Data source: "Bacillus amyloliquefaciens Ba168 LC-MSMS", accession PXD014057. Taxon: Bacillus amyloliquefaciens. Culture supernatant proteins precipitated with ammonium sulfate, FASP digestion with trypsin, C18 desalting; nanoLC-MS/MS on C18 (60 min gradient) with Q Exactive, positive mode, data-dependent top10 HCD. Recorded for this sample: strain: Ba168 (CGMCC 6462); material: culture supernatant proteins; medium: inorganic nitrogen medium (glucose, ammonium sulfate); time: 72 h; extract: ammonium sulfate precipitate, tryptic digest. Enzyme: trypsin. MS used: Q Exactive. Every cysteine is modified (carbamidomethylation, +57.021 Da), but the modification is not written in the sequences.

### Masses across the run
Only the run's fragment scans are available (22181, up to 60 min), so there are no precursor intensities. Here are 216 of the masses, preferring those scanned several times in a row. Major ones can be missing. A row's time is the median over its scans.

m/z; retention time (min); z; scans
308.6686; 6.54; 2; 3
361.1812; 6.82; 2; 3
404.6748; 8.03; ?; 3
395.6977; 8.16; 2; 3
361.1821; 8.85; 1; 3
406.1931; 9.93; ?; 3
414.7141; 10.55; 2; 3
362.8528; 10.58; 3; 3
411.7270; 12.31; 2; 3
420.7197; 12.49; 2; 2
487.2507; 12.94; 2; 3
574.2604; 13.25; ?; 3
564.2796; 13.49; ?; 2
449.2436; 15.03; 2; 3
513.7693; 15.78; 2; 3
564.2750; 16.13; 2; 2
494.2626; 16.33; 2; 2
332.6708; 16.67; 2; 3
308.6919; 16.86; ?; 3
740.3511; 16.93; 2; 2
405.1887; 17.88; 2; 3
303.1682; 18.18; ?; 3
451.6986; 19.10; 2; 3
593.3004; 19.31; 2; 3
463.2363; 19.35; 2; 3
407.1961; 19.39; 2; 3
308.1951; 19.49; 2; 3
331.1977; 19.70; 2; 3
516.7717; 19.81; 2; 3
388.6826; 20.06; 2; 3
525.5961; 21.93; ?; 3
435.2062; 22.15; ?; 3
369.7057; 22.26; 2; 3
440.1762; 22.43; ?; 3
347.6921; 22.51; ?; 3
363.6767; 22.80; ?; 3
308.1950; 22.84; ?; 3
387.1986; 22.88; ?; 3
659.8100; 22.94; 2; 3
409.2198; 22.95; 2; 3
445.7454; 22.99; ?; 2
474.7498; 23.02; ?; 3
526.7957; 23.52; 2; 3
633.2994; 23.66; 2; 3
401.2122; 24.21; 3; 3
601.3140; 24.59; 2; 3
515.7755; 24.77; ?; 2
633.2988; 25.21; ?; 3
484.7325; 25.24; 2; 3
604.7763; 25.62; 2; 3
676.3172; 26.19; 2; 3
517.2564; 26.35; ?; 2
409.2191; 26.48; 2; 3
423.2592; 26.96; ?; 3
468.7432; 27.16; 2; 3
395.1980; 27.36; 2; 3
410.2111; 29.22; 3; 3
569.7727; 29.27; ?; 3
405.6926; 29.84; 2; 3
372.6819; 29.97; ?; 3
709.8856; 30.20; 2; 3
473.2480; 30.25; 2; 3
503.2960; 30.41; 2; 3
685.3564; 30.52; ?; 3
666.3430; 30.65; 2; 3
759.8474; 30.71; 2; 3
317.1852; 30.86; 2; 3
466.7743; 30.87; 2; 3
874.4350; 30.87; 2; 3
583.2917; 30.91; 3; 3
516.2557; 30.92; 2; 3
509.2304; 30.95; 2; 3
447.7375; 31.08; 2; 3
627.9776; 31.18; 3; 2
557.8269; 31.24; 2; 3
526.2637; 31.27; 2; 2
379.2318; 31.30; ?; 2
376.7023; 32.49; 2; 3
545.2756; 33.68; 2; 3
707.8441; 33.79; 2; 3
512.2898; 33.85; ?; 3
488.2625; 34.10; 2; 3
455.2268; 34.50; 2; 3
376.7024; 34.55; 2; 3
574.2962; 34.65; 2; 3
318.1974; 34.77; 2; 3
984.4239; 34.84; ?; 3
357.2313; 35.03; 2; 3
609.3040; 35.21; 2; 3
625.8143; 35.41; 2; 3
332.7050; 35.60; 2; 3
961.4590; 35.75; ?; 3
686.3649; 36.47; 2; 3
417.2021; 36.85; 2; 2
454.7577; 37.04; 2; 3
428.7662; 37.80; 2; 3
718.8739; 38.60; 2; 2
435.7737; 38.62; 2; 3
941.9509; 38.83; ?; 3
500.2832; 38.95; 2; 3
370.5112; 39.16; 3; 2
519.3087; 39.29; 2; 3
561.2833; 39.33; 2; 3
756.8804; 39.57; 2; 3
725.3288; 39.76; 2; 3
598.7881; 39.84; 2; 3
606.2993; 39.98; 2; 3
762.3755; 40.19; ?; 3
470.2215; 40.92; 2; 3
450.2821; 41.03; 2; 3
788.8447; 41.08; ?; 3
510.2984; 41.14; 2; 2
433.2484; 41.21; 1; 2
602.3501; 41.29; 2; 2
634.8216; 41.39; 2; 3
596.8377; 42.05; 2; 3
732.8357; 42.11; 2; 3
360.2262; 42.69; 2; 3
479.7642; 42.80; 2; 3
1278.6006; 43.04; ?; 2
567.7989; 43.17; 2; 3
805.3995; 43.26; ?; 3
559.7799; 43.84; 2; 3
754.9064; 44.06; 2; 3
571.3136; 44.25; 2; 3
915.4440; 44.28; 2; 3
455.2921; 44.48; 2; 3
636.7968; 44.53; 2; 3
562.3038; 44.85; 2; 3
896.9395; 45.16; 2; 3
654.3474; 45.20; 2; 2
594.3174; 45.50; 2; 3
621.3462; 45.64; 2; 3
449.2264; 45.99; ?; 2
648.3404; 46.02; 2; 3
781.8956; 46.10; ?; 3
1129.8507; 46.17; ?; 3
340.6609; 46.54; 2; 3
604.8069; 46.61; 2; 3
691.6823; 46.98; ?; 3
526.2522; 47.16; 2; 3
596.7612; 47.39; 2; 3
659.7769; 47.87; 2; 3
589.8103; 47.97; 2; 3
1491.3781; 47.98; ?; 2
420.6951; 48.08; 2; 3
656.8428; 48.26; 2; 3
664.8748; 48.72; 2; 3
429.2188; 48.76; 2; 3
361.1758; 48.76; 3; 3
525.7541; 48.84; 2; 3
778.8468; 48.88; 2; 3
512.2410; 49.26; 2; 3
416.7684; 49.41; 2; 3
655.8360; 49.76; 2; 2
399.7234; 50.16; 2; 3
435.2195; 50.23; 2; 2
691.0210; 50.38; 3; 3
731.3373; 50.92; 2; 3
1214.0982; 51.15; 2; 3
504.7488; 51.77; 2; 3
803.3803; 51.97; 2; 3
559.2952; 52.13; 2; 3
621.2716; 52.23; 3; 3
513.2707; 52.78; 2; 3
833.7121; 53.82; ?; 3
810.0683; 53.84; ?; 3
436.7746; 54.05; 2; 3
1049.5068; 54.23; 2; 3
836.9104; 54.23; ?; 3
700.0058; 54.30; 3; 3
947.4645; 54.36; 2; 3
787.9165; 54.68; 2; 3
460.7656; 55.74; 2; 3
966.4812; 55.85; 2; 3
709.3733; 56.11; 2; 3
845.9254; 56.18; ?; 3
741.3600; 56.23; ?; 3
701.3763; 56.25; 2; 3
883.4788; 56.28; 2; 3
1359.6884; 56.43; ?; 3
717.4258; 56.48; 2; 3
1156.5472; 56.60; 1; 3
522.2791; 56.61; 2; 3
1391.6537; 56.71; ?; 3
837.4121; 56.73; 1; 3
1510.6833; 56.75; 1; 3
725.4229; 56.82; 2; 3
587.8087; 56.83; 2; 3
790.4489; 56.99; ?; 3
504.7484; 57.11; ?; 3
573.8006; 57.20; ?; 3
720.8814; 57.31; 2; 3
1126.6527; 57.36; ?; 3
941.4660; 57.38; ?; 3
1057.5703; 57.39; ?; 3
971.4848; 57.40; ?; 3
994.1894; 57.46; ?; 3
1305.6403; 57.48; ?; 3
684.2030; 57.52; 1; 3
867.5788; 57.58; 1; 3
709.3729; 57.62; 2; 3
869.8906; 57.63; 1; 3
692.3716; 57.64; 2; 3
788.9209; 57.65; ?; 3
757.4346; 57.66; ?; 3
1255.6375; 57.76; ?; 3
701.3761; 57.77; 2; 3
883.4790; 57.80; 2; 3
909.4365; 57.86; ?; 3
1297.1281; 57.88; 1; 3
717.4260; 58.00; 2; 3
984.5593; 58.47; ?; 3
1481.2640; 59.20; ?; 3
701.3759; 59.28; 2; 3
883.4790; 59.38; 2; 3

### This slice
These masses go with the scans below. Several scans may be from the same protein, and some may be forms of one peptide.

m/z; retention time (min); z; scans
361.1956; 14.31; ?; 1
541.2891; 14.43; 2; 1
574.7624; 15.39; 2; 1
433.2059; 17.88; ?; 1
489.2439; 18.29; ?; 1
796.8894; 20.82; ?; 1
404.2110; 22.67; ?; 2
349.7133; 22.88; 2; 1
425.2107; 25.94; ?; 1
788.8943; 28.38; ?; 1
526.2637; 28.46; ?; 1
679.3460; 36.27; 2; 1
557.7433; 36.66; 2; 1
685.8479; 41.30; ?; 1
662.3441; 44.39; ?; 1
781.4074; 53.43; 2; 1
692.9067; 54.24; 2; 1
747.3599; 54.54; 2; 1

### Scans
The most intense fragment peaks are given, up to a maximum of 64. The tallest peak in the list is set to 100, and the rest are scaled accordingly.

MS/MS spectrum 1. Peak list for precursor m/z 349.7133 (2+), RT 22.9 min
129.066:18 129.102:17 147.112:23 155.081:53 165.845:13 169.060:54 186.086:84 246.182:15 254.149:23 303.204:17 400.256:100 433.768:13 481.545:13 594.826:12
Peptide matches: {"GQIPGVK": 0.99}
From: Small ribosomal subunit protein uS14 (rpsN, V5ISF7)
Peak annotations: y1-H2O = 129.102 | y1 = 147.112 | int(PG) = 155.081 | b2-NH3 = 169.060 | b2 = 186.086 | y2 = 246.182 | int(PGV) = 254.149 | y3 = 303.204 | y4 = 400.256

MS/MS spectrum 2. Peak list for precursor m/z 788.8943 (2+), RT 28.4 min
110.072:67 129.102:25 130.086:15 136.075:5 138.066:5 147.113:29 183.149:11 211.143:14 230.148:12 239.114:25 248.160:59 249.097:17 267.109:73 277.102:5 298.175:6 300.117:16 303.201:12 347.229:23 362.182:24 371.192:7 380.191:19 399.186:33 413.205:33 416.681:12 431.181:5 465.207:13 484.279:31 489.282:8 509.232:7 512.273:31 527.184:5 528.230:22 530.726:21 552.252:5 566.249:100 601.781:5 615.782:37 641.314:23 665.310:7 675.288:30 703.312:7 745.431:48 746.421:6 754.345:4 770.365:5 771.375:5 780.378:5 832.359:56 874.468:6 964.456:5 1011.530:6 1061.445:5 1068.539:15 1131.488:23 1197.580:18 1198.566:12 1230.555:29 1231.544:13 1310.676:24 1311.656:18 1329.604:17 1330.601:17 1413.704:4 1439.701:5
Peptide matches: {"HEIEGHEPMAVVTK": 0.99}
From: Bacilliredoxin BrxB (brxB, A0A1Y0XGW5)
Peak annotations: immonium H = 110.072 | y1-H2O = 129.102 | y1-NH3 = 130.086 | y1 = 147.113 | y2-H2O = 230.148 | a2 = 239.114 | y2 = 248.160 | b2-H2O = 249.097 | b2 = 267.109 | y3 = 347.229 | b3-H2O = 362.182 | b3 = 380.191 | b7++ = 416.681 | b8++ = 465.207 | b4 = 509.232 | b9++ = 530.726 | b5 = 566.249 | b11++ = 615.782 | b12++ = 665.310 | b6 = 703.312 | y7 = 745.431 | parent-NH3++ = 780.378 | b7 = 832.359 | y8 = 874.468 | y9 = 1011.530 | y10 = 1068.539 | b10 = 1131.488 | y11 = 1197.580 | b11 = 1230.555 | y12 = 1310.676 | b12 = 1329.604 | b12 13C = 1330.601 | y13 = 1439.701

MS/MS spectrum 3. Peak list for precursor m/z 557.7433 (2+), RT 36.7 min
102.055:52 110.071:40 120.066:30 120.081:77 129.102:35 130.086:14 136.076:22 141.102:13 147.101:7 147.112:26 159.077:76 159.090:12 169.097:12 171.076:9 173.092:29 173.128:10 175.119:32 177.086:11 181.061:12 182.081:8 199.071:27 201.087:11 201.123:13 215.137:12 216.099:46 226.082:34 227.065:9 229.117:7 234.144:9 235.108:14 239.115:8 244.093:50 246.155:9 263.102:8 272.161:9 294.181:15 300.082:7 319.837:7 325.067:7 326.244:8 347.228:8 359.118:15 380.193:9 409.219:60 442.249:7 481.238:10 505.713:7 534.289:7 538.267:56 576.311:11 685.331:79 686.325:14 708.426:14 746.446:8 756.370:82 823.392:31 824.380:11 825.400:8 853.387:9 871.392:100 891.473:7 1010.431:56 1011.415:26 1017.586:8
Peptide matches: {"NEDAFEYAR": 0.99}
From: Cysteine synthase (BKP66_19380, A0AAP7N3Q5)
Peak annotations: immonium E = 102.055 | immonium F = 120.081 | immonium Y = 136.076 | y1 = 175.119 | a2 = 216.099 | b2-H2O = 226.082 | b2-NH3 = 227.065 | int(YA) = 235.108 | b2 = 244.093 | y2 = 246.155 | b3 = 359.118 | y3 = 409.219 | y4 = 538.267 | y5 = 685.331 | y6 = 756.370 | y7-H2O = 853.387 | y7 = 871.392

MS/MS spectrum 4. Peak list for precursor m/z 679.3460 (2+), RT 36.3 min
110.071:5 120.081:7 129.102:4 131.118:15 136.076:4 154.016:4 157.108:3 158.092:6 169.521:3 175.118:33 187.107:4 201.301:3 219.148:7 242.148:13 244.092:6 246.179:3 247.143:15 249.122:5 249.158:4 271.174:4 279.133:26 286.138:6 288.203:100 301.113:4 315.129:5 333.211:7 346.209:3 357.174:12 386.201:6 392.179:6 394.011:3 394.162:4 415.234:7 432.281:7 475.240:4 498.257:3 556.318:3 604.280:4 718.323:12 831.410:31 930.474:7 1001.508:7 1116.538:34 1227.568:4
Peptide matches: {"IQDAVLNEYHR": 0.99}
From: Putative septation protein SpoVG (spoVG, A0A9Q5JMH4)
Peak annotations: immonium H = 110.071 | immonium Y = 136.076 | y1-H2O = 157.108 | y1-NH3 = 158.092 | y1 = 175.118 | b2 = 242.148 | int(DAV) = 286.138 | int(QDA) = 315.129 | b3 = 357.174 | y3 = 475.240 | y4 = 604.280 | y5 = 718.323 | y6 = 831.410 | y7 = 930.474 | y8 = 1001.508 | y9 = 1116.538 | y10-NH3 = 1227.568

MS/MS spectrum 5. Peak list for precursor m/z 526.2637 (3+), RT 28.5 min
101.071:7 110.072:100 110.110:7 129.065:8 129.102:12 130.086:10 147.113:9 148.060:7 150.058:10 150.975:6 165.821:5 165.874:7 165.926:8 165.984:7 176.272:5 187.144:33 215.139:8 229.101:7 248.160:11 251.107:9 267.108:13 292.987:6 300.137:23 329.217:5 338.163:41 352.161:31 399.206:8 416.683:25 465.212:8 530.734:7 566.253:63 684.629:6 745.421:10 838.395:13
Same neutral mass as scan 2, in a different charge state and at about the same time. The peaks in common include scan 2's b2, b5, b7++, b8++, b9++, y1, y2 and y7.
Peptide matches: {"HEIEGHEPMAVVTK": 0.99}
From: Bacilliredoxin BrxB (brxB, A0A1Y0XGW5)
Peak annotations: immonium H = 110.072 | y1-H2O = 129.102 | y1-NH3 = 130.086 | y1 = 147.113 | y4-NH3++ = 215.139 | int(PM) = 229.101 | y2 = 248.160 | b2 = 267.108 | int(PMA) = 300.137 | y3-H2O = 329.217 | b6++ = 352.161 | int(PMAV) = 399.206 | b7++ = 416.683 | b8++ = 465.212 | b9++ = 530.734 | b5 = 566.253 | y7 = 745.421

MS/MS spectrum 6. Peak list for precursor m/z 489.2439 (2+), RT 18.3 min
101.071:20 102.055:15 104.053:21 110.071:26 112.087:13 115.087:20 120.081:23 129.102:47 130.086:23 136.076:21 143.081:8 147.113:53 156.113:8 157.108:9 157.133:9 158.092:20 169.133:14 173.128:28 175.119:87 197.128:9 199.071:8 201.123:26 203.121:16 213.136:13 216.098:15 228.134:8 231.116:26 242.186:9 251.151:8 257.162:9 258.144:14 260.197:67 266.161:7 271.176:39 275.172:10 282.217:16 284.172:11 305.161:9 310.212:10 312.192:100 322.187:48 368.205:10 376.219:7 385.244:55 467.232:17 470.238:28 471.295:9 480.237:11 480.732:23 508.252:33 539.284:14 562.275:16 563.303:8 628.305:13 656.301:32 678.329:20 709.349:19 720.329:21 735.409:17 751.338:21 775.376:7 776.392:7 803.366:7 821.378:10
Peptide matches: {"RTPDGEFR": 0.99}
From: Putative septation protein SpoVG (spoVG, A0A9Q5JMH4)
Peak annotations: immonium E = 102.055 | immonium R-NH3 = 112.087 | immonium F = 120.081 | y1-H2O = 157.108 | y1-NH3 = 158.092 | y1 = 175.119 | y2-NH3 = 305.161 | y2 = 322.187 | b4 = 470.238 | parent-H2O++ = 480.237 | parent-NH3++ = 480.732 | y4 = 508.252 | a6 = 628.305 | b6 = 656.301 | y6 = 720.329 | a7 = 775.376 | b7 = 803.366 | y7 = 821.378

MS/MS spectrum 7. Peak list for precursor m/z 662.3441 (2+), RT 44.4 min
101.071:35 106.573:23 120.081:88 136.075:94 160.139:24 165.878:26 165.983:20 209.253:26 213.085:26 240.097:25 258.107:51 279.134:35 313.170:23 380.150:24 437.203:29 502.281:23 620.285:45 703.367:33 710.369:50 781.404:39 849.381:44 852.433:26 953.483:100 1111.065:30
Peptide matches: {"QEITAAGYTELK": 0.90}
From: Bacilliredoxin BrxB (brxB, A0A1Y0XGW5)
Peak annotations: a1 = 101.071 | immonium Y = 136.075 | b2-H2O = 240.097 | b2 = 258.107 | y6 = 710.369 | y7 = 781.404 | y8 = 852.433 | y9 = 953.483

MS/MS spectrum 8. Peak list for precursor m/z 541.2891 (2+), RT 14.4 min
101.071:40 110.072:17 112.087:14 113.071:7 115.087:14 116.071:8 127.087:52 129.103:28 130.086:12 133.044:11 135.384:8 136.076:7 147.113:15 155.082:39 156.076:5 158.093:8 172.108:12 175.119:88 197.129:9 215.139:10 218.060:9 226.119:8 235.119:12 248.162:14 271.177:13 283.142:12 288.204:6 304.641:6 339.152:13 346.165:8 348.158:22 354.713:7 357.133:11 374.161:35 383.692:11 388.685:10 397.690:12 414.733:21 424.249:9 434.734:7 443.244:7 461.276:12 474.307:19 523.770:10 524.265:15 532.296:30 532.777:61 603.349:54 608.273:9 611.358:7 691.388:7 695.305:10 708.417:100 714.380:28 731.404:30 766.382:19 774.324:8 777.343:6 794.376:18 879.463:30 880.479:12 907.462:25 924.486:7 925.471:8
Peptide matches: {"CGRPHSVIR": 0.99}
From: Small ribosomal subunit protein uS14 (rpsN, V5ISF7)
Peak annotations: immonium H = 110.072 | immonium R-NH3 = 112.087 | a1 = 133.044 | y1-NH3 = 158.093 | y1 = 175.119 | b2 = 218.060 | int(PH) = 235.119 | y2-NH3 = 271.177 | y2 = 288.204 | b5++ = 304.641 | b6-H2O++ = 339.152 | a3 = 346.165 | b6++ = 348.158 | y6++ = 354.713 | b3-NH3 = 357.133 | b3 = 374.161 | b7-H2O++ = 388.685 | b7++ = 397.690 | y7-NH3++ = 424.249 | y8++ = 461.276 | y4 = 474.307 | parent-NH3++ = 532.777 | b5 = 608.273 | y5 = 611.358 | y6-NH3 = 691.388 | b6 = 695.305 | y6 = 708.417 | a7 = 766.382 | b7-NH3 = 777.343 | b7 = 794.376 | a8 = 879.463 | b8 = 907.462

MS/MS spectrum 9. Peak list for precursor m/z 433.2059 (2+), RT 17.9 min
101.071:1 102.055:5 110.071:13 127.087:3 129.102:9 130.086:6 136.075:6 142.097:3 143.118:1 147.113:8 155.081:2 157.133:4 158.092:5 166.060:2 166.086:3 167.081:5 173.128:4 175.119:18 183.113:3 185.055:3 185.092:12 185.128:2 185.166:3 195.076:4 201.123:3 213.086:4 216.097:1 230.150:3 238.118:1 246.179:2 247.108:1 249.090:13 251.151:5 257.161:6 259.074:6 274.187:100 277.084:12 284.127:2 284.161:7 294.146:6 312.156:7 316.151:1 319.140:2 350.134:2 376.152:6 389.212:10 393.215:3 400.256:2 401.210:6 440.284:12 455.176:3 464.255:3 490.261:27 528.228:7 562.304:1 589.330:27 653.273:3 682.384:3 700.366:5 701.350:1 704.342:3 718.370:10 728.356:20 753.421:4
Peptide matches: {"M[Oxidation]EVTDVR": 0.99}
From: Putative septation protein SpoVG (spoVG, A0A9Q5JMH4)
Peak annotations: immonium E = 102.055 | y1-NH3 = 158.092 | int(VT-CO) = 173.128 | y1 = 175.119 | int(VT-H2O) = 183.113 | int(VT) = 201.123 | b2-CH4SO = 213.086 | a2 = 249.090 | y2-NH3 = 257.161 | b2-H2O = 259.074 | y2 = 274.187 | b2 = 277.084 | b3-CH4SO = 312.156 | int(VTD) = 316.151 | b3 = 376.152 | y3 = 389.212 | parent-CH4SO++ = 401.210 | y4 = 490.261 | b5-CH4SO = 528.228 | y5 = 589.330 | y6-H2O = 700.366 | y6-NH3 = 701.350 | y6 = 718.370

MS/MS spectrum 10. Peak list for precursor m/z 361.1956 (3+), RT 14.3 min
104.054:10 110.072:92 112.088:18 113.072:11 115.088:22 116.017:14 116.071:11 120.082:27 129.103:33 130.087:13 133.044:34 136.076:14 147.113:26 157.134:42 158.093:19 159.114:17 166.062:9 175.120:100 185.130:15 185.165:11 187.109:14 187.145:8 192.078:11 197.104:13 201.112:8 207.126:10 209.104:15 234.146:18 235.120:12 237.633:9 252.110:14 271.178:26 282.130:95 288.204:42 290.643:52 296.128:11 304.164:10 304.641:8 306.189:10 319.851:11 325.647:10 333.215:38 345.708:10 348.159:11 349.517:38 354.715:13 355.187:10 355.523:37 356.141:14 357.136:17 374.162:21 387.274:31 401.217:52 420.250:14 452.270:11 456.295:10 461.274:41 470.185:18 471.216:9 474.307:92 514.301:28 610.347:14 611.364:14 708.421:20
Same neutral mass as scan 8, in a different charge state and at about the same time. Recurring here: scan 8's b6++, y1, y2, y4, y5, y6, y6++ and y8++.
Peptide matches: {"CGRPHSVIR": 0.99}
From: Small ribosomal subunit protein uS14 (rpsN, V5ISF7)
Peak annotations: immonium H = 110.072 | immonium R-NH3 = 112.088 | a1 = 133.044 | y1-NH3 = 158.093 | int(SV-CO) = 159.114 | y1 = 175.120 | int(SV) = 187.109 | int(PH-CO) = 207.126 | int(PH) = 235.120 | y2-NH3 = 271.178 | y2 = 288.204 | b5-NH3++ = 296.128 | b5++ = 304.641 | y5++ = 306.189 | y6-H2O++ = 345.708 | b6++ = 348.159 | y6++ = 354.715 | parent-H2O+++ = 355.187 | parent-NH3+++ = 355.523 | b3-NH3 = 357.136 | b3 = 374.162 | y3 = 387.274 | y8-H2O++ = 452.270 | y4-H2O = 456.295 | y8++ = 461.274 | b4 = 471.216 | y4 = 474.307 | y5 = 611.364 | y6 = 708.421

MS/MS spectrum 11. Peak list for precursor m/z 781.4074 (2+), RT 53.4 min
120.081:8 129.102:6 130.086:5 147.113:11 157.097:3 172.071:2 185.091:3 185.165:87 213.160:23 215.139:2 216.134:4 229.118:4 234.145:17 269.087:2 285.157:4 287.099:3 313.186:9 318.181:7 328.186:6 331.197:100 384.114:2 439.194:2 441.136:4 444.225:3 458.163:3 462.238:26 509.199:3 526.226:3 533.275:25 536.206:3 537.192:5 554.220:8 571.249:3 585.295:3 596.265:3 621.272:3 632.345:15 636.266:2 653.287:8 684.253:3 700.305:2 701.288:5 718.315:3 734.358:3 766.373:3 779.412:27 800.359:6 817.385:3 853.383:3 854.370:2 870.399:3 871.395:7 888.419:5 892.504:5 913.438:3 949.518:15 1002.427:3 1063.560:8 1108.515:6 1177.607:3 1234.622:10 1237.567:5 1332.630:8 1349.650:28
Peptide matches: {"VIDGNNGLFVAMPSK": 0.99}
From: Putative septation protein SpoVG (spoVG, A0A9Q5JMH4)
Peak annotations: immonium F = 120.081 | y1-H2O = 129.102 | y1-NH3 = 130.086 | y1 = 147.113 | int(PS-CO) = 157.097 | int(GN) = 172.071 | int(PS) = 185.091 | a2 = 185.165 | b2 = 213.160 | y2-H2O = 216.134 | int(ID) = 229.118 | y2 = 234.145 | int(NGL) = 285.157 | int(DGN) = 287.099 | y3-H2O = 313.186 | int(GLF) = 318.181 | b3 = 328.186 | y3 = 331.197 | y4-H2O = 444.225 | y4 = 462.238 | y5 = 533.275 | b6-NH3 = 596.265 | y6 = 632.345 | b7-NH3 = 653.287 | b8-NH3 = 766.373 | y7 = 779.412 | b9-NH3 = 913.438 | y9 = 949.518 | y10 = 1063.560 | y11 = 1177.607 | y12 = 1234.622 | y13-NH3 = 1332.630 | y13 = 1349.650

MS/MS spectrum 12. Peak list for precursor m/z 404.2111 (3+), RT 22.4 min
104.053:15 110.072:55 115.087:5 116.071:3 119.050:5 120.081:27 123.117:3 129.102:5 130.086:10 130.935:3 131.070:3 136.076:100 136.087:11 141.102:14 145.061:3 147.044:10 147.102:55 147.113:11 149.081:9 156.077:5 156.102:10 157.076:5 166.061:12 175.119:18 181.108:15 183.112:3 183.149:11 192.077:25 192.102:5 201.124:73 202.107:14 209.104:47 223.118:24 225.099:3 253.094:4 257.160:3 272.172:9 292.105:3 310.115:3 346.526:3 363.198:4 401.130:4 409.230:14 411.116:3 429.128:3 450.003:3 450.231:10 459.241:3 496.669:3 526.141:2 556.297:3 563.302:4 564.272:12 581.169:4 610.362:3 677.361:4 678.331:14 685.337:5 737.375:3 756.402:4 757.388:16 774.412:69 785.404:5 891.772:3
Peptide matches: {"DIAHPINSSTR": 0.98}
From: Putative septation protein SpoVG (spoVG, A0A9Q5JMH4)
Peak annotations: immonium H = 110.072 | y1 = 175.119 | a2 = 201.124 | y3 = 363.198 | y4 = 450.231 | y5 = 564.272 | y6 = 677.361 | y7-H2O = 756.402 | y7-NH3 = 757.388 | y7 = 774.412

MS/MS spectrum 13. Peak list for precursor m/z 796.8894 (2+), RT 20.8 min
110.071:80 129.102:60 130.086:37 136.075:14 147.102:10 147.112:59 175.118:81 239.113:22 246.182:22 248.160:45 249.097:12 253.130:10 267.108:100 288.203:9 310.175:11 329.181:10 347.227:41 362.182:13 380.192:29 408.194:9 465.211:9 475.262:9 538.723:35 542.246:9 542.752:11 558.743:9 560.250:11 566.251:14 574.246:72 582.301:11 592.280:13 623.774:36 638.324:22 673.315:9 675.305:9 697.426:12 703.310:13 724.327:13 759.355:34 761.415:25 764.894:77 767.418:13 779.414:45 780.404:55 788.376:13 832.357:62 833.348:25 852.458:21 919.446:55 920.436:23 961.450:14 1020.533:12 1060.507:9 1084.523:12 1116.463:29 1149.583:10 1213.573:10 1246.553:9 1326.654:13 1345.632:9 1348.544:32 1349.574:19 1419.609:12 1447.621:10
Relative to scan 2, the neutral mass is about 15.99 Da heavier. Shared peaks include scan 2's b3, b5, b6, b7, b8++, y1, y2 and y3. Shifted by that mass, divided by the ion's charge: that scan's b9++ to 538.723, b11 to 1246.553, b11++ to 623.774, b12++ to 673.315, y7 to 761.415.
Peptide matches: {"HEIEGHEPM[Oxidation]AVVTK": 0.99}
From: Bacilliredoxin BrxB (brxB, A0A1Y0XGW5)
Peak annotations: immonium H = 110.071 | y1-H2O = 129.102 | y1-NH3 = 130.086 | y1 = 147.112 | a2 = 239.113 | y2 = 248.160 | b2-H2O = 249.097 | b2 = 267.108 | y3 = 347.227 | b3-H2O = 362.182 | b3 = 380.192 | b8++ = 465.211 | b9++ = 538.723 | b5 = 566.251 | b10++ = 574.246 | b11++ = 623.774 | b12++ = 673.315 | y7-CH4SO = 697.426 | b6 = 703.310 | y7 = 761.415 | parent-CH4SO++ = 764.894 | parent-NH3++ = 788.376 | b7 = 832.357 | y11-CH4SO = 1149.583 | y11 = 1213.573 | b11 = 1246.553 | y12 = 1326.654 | b12 = 1345.632

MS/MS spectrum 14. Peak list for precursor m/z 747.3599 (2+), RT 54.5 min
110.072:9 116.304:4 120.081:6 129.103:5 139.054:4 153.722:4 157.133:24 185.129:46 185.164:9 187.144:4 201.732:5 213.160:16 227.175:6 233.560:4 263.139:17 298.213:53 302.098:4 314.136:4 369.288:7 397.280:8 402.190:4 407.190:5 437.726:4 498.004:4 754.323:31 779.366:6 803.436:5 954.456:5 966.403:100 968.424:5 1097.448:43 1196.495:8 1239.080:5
Peptide matches: {"AILVMPDTMSMER": 0.90}
From: Cysteine synthase (BKP66_19380, A0AAP7N3Q5)
Peak annotations: a2 = 157.133 | b2 = 185.129 | int(LV-CO) = 185.164 | int(LV) = 213.160 | int(IL) = 227.175 | b3 = 298.213 | int(PDT) = 314.136 | a4 = 369.288 | b4 = 397.280 | y6 = 754.323 | y8 = 966.403 | y9 = 1097.448 | y10 = 1196.495

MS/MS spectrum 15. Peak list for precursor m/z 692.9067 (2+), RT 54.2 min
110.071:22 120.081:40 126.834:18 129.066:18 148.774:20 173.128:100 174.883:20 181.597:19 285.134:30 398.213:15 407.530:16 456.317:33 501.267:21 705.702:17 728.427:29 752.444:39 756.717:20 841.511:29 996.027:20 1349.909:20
Peptide matches: unassigned

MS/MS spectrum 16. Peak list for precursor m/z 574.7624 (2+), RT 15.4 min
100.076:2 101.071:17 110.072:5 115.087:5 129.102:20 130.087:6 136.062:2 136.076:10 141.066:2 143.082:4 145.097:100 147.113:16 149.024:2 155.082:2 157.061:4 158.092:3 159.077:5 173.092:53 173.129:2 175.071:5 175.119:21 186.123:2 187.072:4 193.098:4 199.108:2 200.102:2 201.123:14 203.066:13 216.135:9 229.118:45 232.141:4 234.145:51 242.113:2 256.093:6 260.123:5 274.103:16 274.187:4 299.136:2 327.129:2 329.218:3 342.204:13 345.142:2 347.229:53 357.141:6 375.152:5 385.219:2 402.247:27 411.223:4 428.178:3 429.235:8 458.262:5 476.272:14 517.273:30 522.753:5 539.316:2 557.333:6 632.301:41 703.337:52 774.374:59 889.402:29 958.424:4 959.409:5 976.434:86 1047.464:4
Peptide matches: {"TASDAADDQVR": 0.99}
From: Orotidine 5'-phosphate decarboxylase (pyrF, A0AAP3YFR5)
Peak annotations: immonium Q = 101.071 | int(AA-CO) = 115.087 | int(AS-H2O) = 141.066 | int(AA) = 143.082 | a2 = 145.097 | b2-H2O = 155.082 | y1-NH3 = 158.092 | int(AS) = 159.077 | b2 = 173.092 | int(SD-CO) = 175.071 | y1 = 175.119 | int(DA) = 187.072 | int(SD) = 203.066 | b3-H2O = 242.113 | int(ASD-H2O) = 256.093 | b3 = 260.123 | int(ASD) = 274.103 | y2 = 274.187 | int(ASDA) = 345.142 | b4-H2O = 357.141 | b4 = 375.152 | y3-NH3 = 385.219 | y3 = 402.247 | b5-H2O = 428.178 | y4 = 517.273 | y5 = 632.301 | y6 = 703.337 | y7 = 774.374 | y8 = 889.402 | y9-H2O = 958.424 | y9-NH3 = 959.409 | y9 = 976.434 | y10 = 1047.464

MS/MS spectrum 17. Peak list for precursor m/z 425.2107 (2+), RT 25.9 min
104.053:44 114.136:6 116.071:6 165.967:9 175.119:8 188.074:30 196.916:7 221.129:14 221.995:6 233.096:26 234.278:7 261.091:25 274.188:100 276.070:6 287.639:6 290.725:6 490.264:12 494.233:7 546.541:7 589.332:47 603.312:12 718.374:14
Relative to scan 9, the neutral mass is about 15.99 Da lighter. Shared peaks include that scan's y1, y2, y4, y5 and y6. Moved by the same mass: that scan's b2 to 261.091.
Peptide matches: {"MEVTDVR": 0.99}
From: Putative septation protein SpoVG (spoVG, A0A9Q5JMH4)
Peak annotations: immonium M = 104.053 | y1 = 175.119 | a2 = 233.096 | b2 = 261.091 | y2 = 274.188 | y4 = 490.264 | y5 = 589.332 | y6 = 718.374

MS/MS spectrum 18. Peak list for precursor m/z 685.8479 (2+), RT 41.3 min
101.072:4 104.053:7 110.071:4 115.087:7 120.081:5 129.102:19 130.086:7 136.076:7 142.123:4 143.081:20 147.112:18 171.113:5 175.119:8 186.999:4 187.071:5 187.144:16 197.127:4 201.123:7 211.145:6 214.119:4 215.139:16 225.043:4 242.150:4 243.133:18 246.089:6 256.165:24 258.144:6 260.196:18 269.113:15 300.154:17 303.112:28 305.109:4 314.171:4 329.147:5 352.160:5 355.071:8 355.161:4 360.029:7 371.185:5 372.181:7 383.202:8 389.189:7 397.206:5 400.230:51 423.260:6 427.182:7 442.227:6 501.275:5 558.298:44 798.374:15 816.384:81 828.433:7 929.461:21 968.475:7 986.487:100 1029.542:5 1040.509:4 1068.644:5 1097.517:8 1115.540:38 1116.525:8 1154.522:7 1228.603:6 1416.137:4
Peptide matches: {"AALEGLEEGTPAGR": 0.99}
From: Orotidine 5'-phosphate decarboxylase (pyrF, A0AAP3YFR5)
Peak annotations: a2 = 115.087 | b2 = 143.081 | int(GL) = 171.113 | y1 = 175.119 | int(EG) = 187.071 | int(LE-CO) = 215.139 | int(LE) = 243.133 | b3 = 256.165 | int(LEG) = 300.154 | int(ALE) = 314.171 | y4-NH3 = 383.202 | y4 = 400.230 | b5 = 442.227 | y5 = 501.275 | y6 = 558.298 | y8-H2O = 798.374 | y8 = 816.384 | y9 = 929.461 | y10-H2O = 968.475 | y10 = 986.487 | y11-H2O = 1097.517 | y11 = 1115.540 | y12 = 1228.603

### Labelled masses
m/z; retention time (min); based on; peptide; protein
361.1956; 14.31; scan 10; CGRPHSVIR; rpsN
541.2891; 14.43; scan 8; CGRPHSVIR; rpsN
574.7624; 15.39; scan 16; TASDAADDQVR; pyrF
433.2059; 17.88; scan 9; M[Oxidation]EVTDVR; spoVG
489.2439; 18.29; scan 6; RTPDGEFR; spoVG
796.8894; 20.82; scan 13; HEIEGHEPM[Oxidation]AVVTK; brxB
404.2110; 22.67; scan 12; DIAHPINSSTR; spoVG
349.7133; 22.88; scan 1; GQIPGVK; rpsN
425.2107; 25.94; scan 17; MEVTDVR; spoVG
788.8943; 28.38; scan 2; HEIEGHEPMAVVTK; brxB
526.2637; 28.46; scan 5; HEIEGHEPMAVVTK; brxB
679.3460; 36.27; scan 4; IQDAVLNEYHR; spoVG
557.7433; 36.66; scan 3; NEDAFEYAR; Cysteine synthase (A0AAP7N3Q5)
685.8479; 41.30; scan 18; AALEGLEEGTPAGR; pyrF
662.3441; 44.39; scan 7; QEITAAGYTELK; brxB
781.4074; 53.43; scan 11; VIDGNNGLFVAMPSK; spoVG
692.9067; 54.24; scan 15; unknown; -
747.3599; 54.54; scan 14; AILVMPDTMSMER; Cysteine synthase (A0AAP7N3Q5)

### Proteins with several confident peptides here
- Scans 1, 8 and 10: 2 peptides of Small ribosomal subunit protein uS14 (rpsN, V5ISF7). These scans cover residues 27-35 and 51-57 of its 61 residues.
- Scans 2, 5, 7 and 13: 2 peptides of Bacilliredoxin BrxB (brxB, A0A1Y0XGW5). These scans cover residues 18-29 and 120-133 of its 145 residues.
- Scans 3 and 14: 2 peptides of Cysteine synthase (BKP66_19380, A0AAP7N3Q5). These scans cover residues 91-103 and 246-254 of its 308 residues.
- Scans 4, 6, 9, 11, 12 and 17: 5 peptides of Putative septation protein SpoVG (spoVG, A0A9Q5JMH4). These scans cover residues 1-7, 36-69 and 72-82 of its 97 residues.
- Scans 16 and 18: 2 peptides of Orotidine 5'-phosphate decarboxylase (pyrF, A0AAP3YFR5). These scans cover residues 98-111 and 186-196 of its 239 residues.